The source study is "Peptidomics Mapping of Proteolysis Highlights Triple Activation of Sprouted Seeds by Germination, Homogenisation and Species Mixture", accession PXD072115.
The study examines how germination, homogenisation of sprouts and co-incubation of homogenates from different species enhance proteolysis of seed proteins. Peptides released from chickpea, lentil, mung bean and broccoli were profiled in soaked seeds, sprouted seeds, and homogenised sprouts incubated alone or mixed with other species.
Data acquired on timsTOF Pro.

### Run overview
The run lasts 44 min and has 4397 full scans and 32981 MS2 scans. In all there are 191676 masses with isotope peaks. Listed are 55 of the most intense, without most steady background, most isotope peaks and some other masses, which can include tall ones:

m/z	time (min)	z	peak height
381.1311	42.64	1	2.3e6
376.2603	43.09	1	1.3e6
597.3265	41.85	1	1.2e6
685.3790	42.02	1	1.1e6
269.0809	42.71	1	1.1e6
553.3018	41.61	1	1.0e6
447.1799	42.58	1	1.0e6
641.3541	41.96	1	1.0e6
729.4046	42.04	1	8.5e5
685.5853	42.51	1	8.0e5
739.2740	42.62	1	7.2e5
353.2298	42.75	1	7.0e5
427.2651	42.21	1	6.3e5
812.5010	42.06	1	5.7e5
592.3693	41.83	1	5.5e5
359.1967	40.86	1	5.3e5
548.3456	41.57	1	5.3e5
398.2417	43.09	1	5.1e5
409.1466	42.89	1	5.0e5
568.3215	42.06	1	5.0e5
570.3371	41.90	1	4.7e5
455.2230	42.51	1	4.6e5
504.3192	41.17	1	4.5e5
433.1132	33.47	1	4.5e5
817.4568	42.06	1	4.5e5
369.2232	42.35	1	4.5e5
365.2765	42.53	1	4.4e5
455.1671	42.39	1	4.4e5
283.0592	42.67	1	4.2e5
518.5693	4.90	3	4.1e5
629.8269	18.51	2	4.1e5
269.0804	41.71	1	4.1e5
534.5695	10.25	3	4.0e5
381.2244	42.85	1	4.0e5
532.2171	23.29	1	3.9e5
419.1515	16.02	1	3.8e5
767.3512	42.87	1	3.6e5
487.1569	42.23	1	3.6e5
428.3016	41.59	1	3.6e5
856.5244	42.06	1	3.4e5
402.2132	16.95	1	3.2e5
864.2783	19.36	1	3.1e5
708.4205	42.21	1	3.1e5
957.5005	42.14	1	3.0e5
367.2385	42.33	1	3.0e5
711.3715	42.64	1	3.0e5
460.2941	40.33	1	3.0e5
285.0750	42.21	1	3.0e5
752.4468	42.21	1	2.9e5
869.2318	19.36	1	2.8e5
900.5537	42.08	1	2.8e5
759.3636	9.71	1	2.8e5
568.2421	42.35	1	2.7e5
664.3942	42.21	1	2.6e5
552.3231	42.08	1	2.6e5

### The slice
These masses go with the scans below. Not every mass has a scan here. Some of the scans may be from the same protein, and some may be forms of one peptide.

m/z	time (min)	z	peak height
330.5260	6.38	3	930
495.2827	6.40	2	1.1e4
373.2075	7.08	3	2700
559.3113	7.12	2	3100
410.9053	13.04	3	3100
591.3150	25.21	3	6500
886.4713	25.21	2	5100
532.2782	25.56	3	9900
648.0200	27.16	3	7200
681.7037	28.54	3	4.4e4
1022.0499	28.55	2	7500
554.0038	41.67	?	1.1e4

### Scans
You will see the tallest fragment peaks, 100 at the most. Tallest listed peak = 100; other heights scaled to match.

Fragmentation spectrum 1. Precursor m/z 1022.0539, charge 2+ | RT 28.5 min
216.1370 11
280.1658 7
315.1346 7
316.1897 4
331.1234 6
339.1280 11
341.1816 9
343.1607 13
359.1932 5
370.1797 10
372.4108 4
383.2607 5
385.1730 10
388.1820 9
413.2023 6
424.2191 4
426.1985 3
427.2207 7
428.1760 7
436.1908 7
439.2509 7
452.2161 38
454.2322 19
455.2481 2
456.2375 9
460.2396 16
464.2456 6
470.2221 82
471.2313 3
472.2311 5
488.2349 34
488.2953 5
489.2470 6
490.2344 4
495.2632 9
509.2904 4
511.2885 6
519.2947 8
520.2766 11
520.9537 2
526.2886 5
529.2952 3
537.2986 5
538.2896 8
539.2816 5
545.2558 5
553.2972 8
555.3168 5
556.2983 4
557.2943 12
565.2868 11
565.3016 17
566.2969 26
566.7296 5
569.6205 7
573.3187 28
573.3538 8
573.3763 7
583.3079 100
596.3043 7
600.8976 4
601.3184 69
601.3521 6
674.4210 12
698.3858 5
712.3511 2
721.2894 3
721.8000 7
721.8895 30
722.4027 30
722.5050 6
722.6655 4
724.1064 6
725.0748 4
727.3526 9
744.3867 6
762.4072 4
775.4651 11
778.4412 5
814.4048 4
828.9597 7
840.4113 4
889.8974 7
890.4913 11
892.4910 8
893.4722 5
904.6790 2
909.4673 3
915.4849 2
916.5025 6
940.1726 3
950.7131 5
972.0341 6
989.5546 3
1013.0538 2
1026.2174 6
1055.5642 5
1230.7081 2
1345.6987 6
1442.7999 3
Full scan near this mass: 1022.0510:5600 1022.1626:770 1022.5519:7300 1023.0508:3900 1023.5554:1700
Potential peptides:
1) TIGDTIPDLQVDTTQGKIK (0.99)
From: Peroxiredoxin (LOC101507526, A0A1S2YGY5)
Peaks accounted for: 573.38 y(5), 674.42 y(6), 775.47 y(7), 890.49 y(8), 989.55 y(9), 1230.71 y(11), 1442.80 y(13), 721.89 y(13)++, 778.44 y(14)++, 828.96 y(15)++, 488.23 b(5), 601.32 b(6), 470.22 b(5)-H2O, 583.31 b(6)-H2O, 460.24 a(5), 1013.05 precursor-H2O++, 343.16 internal-QVD, 388.18 internal-TTQG, 427.22 internal-DTIP, 454.23 internal-PDLQ, 553.30 internal-PDLQV

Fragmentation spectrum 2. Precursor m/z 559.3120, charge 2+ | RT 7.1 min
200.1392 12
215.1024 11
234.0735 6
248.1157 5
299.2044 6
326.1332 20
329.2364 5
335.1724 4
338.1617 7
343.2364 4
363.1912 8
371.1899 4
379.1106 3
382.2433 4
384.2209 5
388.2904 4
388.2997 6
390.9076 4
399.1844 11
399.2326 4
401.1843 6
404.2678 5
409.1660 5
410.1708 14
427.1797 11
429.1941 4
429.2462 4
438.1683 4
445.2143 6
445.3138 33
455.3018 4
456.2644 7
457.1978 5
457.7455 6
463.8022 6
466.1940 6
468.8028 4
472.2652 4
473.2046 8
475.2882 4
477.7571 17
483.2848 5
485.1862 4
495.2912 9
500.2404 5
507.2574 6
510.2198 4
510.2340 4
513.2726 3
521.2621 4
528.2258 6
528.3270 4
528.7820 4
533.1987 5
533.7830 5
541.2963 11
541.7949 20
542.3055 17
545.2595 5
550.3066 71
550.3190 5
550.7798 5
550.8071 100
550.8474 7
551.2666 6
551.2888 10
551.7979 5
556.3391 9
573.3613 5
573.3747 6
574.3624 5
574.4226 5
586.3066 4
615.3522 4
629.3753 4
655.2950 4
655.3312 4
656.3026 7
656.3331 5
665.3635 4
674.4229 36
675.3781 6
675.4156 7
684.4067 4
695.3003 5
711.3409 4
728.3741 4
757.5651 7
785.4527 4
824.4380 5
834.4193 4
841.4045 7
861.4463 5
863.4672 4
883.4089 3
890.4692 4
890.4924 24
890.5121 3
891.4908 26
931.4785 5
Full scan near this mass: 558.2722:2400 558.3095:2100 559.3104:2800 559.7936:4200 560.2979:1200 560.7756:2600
Relative to scan 1, this peptide measures about 925.48 Da lighter. Shared peaks include that scan's y(5), y(6) and y(8).
Potential peptides:
1) QVDTTQGKIK (0.99)
From: Peroxiredoxin (LOC101507526, A0A1S2YGY5)
Peaks accounted for: 388.29 y(3), 445.31 y(4), 573.37 y(5), 674.42 y(6), 890.49 y(8), 495.29 y(9)++, 545.26 b(5), 556.34 y(5)-NH3, 326.13 b(3)-NH3, 427.18 b(4)-NH3, 528.23 b(5)-NH3, 655.30 b(6)-H2O, 841.40 b(8)-NH3, 477.76 b(9)-NH3++, 200.14 a(2), 550.31 precursor-H2O++, 550.81 precursor-NH3++, 215.10 internal-VD, 891.49 y(8) 13C

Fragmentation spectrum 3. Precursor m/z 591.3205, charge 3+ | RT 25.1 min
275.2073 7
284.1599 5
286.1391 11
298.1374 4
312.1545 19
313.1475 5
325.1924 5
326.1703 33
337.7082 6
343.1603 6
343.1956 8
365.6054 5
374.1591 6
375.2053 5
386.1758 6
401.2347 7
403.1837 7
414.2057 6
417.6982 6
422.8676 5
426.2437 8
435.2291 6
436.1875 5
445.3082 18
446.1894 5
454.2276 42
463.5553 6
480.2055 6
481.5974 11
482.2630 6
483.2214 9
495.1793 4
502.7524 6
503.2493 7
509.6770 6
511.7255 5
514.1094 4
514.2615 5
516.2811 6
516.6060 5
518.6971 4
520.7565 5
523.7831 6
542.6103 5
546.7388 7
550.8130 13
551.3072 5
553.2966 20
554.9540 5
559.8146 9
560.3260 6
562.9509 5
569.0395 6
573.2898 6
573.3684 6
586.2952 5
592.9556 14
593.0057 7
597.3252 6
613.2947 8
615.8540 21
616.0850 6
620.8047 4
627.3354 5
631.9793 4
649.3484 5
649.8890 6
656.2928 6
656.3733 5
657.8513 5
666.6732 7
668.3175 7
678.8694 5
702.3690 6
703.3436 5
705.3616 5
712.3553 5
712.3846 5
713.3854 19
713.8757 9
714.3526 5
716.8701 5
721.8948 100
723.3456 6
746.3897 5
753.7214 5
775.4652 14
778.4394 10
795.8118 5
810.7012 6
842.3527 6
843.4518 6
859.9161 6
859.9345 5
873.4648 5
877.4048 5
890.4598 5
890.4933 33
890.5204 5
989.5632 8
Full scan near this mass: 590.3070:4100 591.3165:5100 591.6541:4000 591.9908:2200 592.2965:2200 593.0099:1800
Against scan 1, this peptide measures about 271.15 Da lighter. The peaks in common include scan 1's y(5), y(7), y(8), y(9), y(13)++ and y(14)++.
Potential peptides:
1) DTIPDLQVDTTQGKIK (0.99)
From: Peroxiredoxin (LOC101507526, A0A1S2YGY5)
Peaks accounted for: 445.31 y(4), 573.37 y(5), 337.71 y(6)++, 775.47 y(7), 890.49 y(8), 989.56 y(9), 615.85 y(11)++, 721.89 y(13)++, 481.60 y(13)+++, 778.44 y(14)++, 873.46 y(8)-NH3, 713.39 y(13)-NH3++, 312.15 b(3)-H2O, 326.17 internal-IPD, 343.16 internal-QVD, 446.19 internal-DTTQ, 454.23 internal-PDLQ, 553.30 internal-PDLQV

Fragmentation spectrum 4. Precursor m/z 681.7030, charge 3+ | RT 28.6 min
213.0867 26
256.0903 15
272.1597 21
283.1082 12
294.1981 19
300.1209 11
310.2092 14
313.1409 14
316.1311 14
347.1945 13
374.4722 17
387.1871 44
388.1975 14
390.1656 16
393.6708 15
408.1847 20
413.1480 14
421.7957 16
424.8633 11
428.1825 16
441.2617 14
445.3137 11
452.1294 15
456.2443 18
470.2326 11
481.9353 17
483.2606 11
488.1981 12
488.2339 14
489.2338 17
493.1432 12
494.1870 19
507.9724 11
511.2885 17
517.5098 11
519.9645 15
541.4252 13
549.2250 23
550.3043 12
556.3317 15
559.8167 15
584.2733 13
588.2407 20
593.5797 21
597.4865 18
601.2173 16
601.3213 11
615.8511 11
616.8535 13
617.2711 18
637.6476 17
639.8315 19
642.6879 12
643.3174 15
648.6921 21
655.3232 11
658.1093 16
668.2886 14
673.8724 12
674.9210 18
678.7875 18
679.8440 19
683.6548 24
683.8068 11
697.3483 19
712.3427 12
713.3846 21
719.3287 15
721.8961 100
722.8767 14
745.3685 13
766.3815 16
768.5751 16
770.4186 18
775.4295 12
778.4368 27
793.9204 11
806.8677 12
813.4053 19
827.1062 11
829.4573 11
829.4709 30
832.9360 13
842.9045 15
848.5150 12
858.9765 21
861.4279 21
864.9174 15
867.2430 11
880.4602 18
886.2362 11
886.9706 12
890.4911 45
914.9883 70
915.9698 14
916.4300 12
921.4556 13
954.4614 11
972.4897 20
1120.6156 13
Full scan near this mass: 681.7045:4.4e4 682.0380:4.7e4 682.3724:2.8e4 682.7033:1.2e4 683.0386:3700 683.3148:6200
The same neutral mass as scan 1, at another charge and at about the same time. Recurring here: that scan's b(5), b(6), y(8), y(13)++ and y(14)++.
Potential peptides:
1) TIGDTIPDLQVDTTQGKIK (0.90)
From: Peroxiredoxin (LOC101507526, A0A1S2YGY5)
Peaks accounted for: 445.31 y(4), 890.49 y(8), 615.85 y(11)++, 721.90 y(13)++, 778.44 y(14)++, 914.99 y(17)++, 272.16 b(3), 387.19 b(4), 488.23 b(5), 601.32 b(6), 813.41 b(8), 550.30 y(10)-H2O++, 713.38 y(13)-NH3++, 456.24 internal-DLQV

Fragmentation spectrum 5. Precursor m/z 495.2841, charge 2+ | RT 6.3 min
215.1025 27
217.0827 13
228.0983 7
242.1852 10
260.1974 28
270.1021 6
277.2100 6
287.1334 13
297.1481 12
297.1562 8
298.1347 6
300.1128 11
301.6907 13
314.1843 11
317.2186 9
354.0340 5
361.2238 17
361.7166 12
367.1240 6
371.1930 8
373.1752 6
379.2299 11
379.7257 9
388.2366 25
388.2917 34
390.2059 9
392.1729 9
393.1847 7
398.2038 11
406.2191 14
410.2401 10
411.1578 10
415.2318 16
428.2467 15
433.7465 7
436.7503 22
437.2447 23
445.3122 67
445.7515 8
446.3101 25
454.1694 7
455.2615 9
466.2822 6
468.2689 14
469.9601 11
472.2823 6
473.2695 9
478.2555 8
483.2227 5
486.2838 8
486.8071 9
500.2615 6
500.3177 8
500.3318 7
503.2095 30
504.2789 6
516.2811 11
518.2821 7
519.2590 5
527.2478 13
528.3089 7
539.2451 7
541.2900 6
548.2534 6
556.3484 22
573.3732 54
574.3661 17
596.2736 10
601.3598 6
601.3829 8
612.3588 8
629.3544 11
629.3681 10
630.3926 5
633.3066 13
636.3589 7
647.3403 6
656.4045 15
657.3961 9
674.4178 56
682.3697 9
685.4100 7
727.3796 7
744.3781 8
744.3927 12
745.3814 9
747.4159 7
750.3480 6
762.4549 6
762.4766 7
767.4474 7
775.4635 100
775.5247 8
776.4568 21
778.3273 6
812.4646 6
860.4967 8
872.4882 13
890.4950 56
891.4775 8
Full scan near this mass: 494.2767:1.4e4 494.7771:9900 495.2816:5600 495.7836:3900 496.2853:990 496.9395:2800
Compared with scan 2, the neutral mass is about 128.06 Da lighter. The peaks in common include scan 2's y(3), y(4), y(5), y(6) and y(8).
Potential peptides:
1) VDTTQGKIK (0.99)
From: Peroxiredoxin (LOC101507526, A0A1S2YGY5)
Peaks accounted for: 260.20 y(2), 388.29 y(3), 445.31 y(4), 573.37 y(5), 674.42 y(6), 775.46 y(7), 388.24 y(7)++, 890.50 y(8), 445.75 y(8)++, 215.10 b(2), 242.19 y(2)-H2O, 556.35 y(5)-NH3, 656.40 y(6)-H2O, 657.40 y(6)-NH3, 379.23 y(7)-H2O++, 379.73 y(7)-NH3++, 872.49 y(8)-H2O, 436.75 y(8)-H2O++, 298.13 b(3)-H2O, 527.25 b(5)-H2O, 486.28 precursor-H2O++, 217.08 internal-DT, 287.13 internal-TQG, 314.18 internal-QGK, 415.23 internal-TQGK

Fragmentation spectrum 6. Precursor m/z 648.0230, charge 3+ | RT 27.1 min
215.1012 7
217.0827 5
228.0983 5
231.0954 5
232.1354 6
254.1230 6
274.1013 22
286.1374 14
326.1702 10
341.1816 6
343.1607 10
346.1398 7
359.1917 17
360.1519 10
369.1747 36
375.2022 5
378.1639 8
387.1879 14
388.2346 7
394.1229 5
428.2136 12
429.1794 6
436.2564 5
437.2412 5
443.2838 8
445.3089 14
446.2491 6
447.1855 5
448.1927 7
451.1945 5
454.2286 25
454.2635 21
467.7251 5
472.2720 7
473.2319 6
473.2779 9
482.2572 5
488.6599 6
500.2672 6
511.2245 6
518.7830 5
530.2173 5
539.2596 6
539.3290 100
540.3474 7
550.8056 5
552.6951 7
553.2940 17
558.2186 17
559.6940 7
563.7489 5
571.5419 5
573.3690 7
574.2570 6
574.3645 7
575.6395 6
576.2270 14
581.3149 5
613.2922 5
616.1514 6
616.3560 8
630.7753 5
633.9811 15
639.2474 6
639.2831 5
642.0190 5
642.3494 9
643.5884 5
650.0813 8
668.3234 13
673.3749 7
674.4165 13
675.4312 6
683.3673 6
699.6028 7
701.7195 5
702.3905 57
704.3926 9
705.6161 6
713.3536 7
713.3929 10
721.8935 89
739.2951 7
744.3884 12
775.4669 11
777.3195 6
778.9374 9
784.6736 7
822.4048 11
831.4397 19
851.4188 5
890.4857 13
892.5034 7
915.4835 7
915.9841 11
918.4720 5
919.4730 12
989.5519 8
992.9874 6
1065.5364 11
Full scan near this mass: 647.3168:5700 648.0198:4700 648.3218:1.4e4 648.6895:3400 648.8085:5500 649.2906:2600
Relative to scan 4, this peptide measures about 101.04 Da lighter. Recurring here: scan 4's y(4), y(8) and y(13)++. Moved by the same mass: scan 4's b(5) to 387.19 (b(4) here).
Potential peptides:
1) IGDTIPDLQVDTTQGKIK (0.99)
From: Peroxiredoxin (LOC101507526, A0A1S2YGY5)
Peaks accounted for: 445.31 y(4), 573.37 y(5), 674.42 y(6), 775.47 y(7), 388.23 y(7)++, 890.49 y(8), 989.55 y(9), 673.37 y(12)++, 721.89 y(13)++, 286.14 b(3), 387.19 b(4), 500.27 b(5), 437.24 y(8)-NH3++, 550.81 y(10)-NH3++, 713.39 y(13)-NH3++, 369.17 b(4)-H2O, 482.26 b(5)-H2O, 359.19 a(4), 472.27 a(5), 642.02 precursor-H2O+++, 642.35 precursor-NH3+++, 274.10 internal-GDT, 326.17 internal-IPD, 343.16 internal-QVD, 454.23 internal-PDLQ, 553.29 internal-PDLQV, 668.32 internal-PDLQVD

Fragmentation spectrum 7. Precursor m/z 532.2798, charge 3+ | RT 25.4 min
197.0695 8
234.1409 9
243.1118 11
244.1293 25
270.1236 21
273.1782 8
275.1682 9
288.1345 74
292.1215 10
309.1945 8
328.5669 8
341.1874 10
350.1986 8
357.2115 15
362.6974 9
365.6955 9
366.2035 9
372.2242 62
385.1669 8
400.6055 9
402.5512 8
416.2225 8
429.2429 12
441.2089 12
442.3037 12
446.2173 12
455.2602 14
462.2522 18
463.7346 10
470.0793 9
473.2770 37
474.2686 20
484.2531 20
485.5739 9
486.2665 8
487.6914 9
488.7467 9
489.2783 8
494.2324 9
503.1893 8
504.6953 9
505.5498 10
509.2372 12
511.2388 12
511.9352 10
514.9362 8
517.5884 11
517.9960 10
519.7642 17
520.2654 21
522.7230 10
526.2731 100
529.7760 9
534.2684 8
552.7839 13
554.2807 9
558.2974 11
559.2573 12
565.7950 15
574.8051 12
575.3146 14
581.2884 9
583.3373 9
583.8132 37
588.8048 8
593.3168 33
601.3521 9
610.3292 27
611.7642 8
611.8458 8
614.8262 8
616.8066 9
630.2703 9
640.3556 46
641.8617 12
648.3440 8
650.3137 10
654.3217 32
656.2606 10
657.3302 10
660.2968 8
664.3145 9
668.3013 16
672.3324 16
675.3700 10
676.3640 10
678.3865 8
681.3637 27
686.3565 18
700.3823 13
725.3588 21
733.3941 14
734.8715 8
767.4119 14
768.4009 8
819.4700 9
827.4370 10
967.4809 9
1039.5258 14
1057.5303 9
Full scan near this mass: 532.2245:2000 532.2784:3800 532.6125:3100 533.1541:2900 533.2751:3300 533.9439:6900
Potential peptides:
1) EWIKDIEAHTPGAK (0.99)
From: Peroxiredoxin (LOC101507526, A0A1S2YGY5)
Peaks accounted for: 275.17 y(3), 372.22 y(4), 473.28 y(5), 610.33 y(6), 681.36 y(7), 341.19 y(7)++, 462.25 y(9)++, 519.76 y(10)++, 583.81 y(11)++, 640.36 y(12)++, 733.39 y(13)++, 672.33 b(5), 455.26 y(5)-H2O, 574.81 y(11)-H2O++, 654.32 b(5)-H2O, 767.41 b(6)-H2O, 768.40 b(6)-NH3, 967.48 b(8)-H2O, 484.25 b(8)-H2O++, 552.78 b(9)-H2O++, 288.13 a(2), 526.27 precursor-H2O+++, 244.13 internal-KD, 357.21 internal-IKD, 520.27 y(10)++ 13C

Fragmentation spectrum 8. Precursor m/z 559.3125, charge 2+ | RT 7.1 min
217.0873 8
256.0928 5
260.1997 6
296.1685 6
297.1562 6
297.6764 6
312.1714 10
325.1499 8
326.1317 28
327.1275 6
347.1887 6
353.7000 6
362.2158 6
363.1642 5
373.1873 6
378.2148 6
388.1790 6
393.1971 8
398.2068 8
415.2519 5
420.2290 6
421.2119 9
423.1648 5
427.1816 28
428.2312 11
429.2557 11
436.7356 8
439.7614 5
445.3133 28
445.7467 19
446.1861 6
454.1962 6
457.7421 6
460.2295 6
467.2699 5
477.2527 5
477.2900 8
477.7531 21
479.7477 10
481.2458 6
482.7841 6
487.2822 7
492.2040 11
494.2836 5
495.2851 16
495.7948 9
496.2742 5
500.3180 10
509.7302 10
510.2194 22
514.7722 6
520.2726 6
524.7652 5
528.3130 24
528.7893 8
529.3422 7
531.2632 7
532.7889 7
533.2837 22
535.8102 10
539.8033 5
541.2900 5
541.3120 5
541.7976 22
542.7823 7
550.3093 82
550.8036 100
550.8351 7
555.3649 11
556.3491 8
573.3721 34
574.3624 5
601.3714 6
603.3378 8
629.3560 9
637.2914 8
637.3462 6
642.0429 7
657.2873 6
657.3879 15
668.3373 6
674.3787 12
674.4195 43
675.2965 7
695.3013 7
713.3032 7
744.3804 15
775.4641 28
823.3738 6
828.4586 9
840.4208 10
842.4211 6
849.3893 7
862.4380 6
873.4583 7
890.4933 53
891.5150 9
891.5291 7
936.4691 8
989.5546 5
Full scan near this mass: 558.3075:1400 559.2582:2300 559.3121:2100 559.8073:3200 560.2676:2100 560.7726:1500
The same precursor as scan 2 and at about the same time. Shared peaks include scan 2's y(4), y(5), y(6), y(8) and y(9)++.
Potential peptides:
1) QVDTTQGKIK (0.99)
From: Peroxiredoxin (LOC101507526, A0A1S2YGY5)
Peaks accounted for: 260.20 y(2), 445.31 y(4), 573.37 y(5), 674.42 y(6), 775.46 y(7), 890.49 y(8), 445.75 y(8)++, 989.55 y(9), 495.29 y(9)++, 556.35 y(5)-NH3, 657.39 y(6)-NH3, 325.15 b(3)-H2O, 326.13 b(3)-NH3, 427.18 b(4)-NH3, 713.30 b(7)-NH3, 840.42 b(8)-H2O, 477.25 b(9)-H2O++, 477.75 b(9)-NH3++, 550.31 precursor-H2O++, 550.80 precursor-NH3++, 446.19 internal-DTTQ

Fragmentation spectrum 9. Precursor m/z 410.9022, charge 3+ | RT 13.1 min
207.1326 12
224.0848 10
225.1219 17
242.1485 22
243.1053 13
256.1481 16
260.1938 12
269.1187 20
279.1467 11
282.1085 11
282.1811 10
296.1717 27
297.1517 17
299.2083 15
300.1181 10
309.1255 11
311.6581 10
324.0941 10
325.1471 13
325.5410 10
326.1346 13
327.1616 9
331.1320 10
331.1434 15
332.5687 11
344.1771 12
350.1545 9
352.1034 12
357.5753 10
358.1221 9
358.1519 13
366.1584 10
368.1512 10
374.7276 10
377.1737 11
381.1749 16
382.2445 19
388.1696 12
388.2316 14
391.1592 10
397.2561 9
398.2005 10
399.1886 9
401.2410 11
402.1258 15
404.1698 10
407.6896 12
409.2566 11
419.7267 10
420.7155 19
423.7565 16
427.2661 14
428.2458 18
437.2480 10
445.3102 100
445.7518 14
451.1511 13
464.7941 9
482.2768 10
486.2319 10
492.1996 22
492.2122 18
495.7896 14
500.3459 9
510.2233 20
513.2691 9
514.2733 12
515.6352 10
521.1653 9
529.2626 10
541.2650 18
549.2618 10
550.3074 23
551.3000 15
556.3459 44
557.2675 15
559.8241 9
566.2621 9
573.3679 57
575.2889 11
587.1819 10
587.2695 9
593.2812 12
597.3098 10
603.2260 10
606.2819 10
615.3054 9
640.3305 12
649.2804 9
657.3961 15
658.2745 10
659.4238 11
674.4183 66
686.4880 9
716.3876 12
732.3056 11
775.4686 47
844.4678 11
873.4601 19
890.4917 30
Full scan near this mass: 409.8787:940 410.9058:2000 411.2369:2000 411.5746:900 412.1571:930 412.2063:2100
Against scan 8, the neutral mass is about 113.07 Da heavier. Shared peaks include scan 8's y(2), y(4), y(5), y(6), y(7), y(8) and y(8)++.
Potential peptides:
1) LQVDTTQGKIK (0.90)
From: Peroxiredoxin (LOC101507526, A0A1S2YGY5)
Peaks accounted for: 260.19 y(2), 445.31 y(4), 573.37 y(5), 674.42 y(6), 775.47 y(7), 388.23 y(7)++, 890.49 y(8), 445.75 y(8)++, 242.15 b(2), 556.35 y(5)-NH3, 657.40 y(6)-NH3, 873.46 y(8)-NH3, 550.31 y(10)-H2O++, 225.12 b(2)-NH3, 640.33 b(6)-H2O, 299.21 internal-GKI, 427.27 internal-QGKI

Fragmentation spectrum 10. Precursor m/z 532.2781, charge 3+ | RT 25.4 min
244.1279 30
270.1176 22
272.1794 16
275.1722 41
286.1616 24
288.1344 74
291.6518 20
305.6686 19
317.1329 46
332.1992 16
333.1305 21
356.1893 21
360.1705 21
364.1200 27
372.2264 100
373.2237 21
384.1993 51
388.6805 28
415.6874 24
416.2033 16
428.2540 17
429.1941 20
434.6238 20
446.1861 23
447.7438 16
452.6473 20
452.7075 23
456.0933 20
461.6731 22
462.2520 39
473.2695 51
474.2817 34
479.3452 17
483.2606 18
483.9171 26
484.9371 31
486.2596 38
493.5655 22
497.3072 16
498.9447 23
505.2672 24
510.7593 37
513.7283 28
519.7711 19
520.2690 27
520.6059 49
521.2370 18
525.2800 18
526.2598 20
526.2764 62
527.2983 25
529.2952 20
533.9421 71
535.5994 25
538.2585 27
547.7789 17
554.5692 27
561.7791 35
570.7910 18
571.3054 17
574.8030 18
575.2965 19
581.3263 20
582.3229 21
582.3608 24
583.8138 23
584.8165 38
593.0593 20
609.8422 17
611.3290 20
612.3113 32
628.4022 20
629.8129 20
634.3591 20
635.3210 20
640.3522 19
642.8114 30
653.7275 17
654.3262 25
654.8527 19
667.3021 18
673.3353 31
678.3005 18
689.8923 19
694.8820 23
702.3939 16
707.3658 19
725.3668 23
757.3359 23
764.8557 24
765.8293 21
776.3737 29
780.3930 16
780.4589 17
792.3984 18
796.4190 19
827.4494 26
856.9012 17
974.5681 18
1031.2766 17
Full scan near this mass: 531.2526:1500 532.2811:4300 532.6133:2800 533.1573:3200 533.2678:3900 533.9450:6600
The same precursor as scan 7 and at about the same time. The peaks in common include scan 7's y(3), y(4), y(5), y(9)++, y(10)++, y(11)++ and y(12)++.
Potential peptides:
1) EWIKDIEAHTPGAK (0.98)
From: Peroxiredoxin (LOC101507526, A0A1S2YGY5)
Peaks accounted for: 275.17 y(3), 372.23 y(4), 473.27 y(5), 305.67 y(6)++, 462.25 y(9)++, 519.77 y(10)++, 583.81 y(11)++, 640.35 y(12)++, 561.78 b(9)++, 612.31 b(10)++, 792.40 y(8)-H2O, 510.76 y(10)-H2O++, 574.80 y(11)-H2O++, 575.30 y(11)-NH3++, 654.33 b(5)-H2O, 288.13 a(2), 526.28 precursor-H2O+++, 486.26 internal-KDIE

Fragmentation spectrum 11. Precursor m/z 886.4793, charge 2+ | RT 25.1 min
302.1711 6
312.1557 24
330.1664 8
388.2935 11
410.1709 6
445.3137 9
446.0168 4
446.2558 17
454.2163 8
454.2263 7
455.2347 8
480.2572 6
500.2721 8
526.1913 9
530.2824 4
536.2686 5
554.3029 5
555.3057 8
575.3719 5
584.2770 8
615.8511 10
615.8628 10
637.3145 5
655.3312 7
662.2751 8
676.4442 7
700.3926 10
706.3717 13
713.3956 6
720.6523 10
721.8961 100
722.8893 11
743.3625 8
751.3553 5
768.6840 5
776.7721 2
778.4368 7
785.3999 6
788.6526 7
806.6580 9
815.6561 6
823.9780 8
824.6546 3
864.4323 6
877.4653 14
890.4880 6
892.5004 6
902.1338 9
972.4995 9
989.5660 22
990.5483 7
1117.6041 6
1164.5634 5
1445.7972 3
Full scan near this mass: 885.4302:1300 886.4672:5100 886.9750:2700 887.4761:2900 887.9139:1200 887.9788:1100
The same neutral mass as scan 3, in a different charge state and at about the same time. Shared peaks include that scan's y(4), y(8), y(9), y(11)++, y(13)++ and y(14)++.
Potential peptides:
1) DTIPDLQVDTTQGKIK (0.99)
From: Peroxiredoxin (LOC101507526, A0A1S2YGY5)
Peaks accounted for: 388.29 y(3), 445.31 y(4), 890.49 y(8), 989.57 y(9), 1117.60 y(10), 615.85 y(11)++, 721.90 y(13)++, 778.44 y(14)++, 330.17 b(3), 655.33 b(6), 713.40 y(13)-NH3++, 312.16 b(3)-H2O, 637.31 b(6)-H2O, 864.43 b(8)-H2O, 302.17 a(3), 877.47 precursor-H2O++, 454.23 internal-PDLQ

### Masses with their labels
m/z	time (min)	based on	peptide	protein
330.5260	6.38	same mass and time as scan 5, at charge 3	VDTTQGKIK	Peroxiredoxin (A0A1S2YGY5)
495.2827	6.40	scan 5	VDTTQGKIK	Peroxiredoxin (A0A1S2YGY5)
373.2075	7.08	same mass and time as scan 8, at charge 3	QVDTTQGKIK	Peroxiredoxin (A0A1S2YGY5)
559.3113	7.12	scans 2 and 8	QVDTTQGKIK	Peroxiredoxin (A0A1S2YGY5)
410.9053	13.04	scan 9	LQVDTTQGKIK	Peroxiredoxin (A0A1S2YGY5)
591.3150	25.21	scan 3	DTIPDLQVDTTQGKIK	Peroxiredoxin (A0A1S2YGY5)
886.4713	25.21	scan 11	DTIPDLQVDTTQGKIK	Peroxiredoxin (A0A1S2YGY5)
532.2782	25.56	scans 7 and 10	EWIKDIEAHTPGAK	Peroxiredoxin (A0A1S2YGY5)
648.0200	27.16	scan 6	IGDTIPDLQVDTTQGKIK	Peroxiredoxin (A0A1S2YGY5)
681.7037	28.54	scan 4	TIGDTIPDLQVDTTQGKIK	Peroxiredoxin (A0A1S2YGY5)
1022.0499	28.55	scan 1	TIGDTIPDLQVDTTQGKIK	Peroxiredoxin (A0A1S2YGY5)
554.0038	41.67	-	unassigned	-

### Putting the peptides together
- Scans 1, 2, 3, 4, 5, 6, 7, 8, 9, 10 and 11: 7 peptides of Peroxiredoxin (LOC101507526, A0A1S2YGY5). These scans cover residues 5-23 and 80-93 of its 218 residues.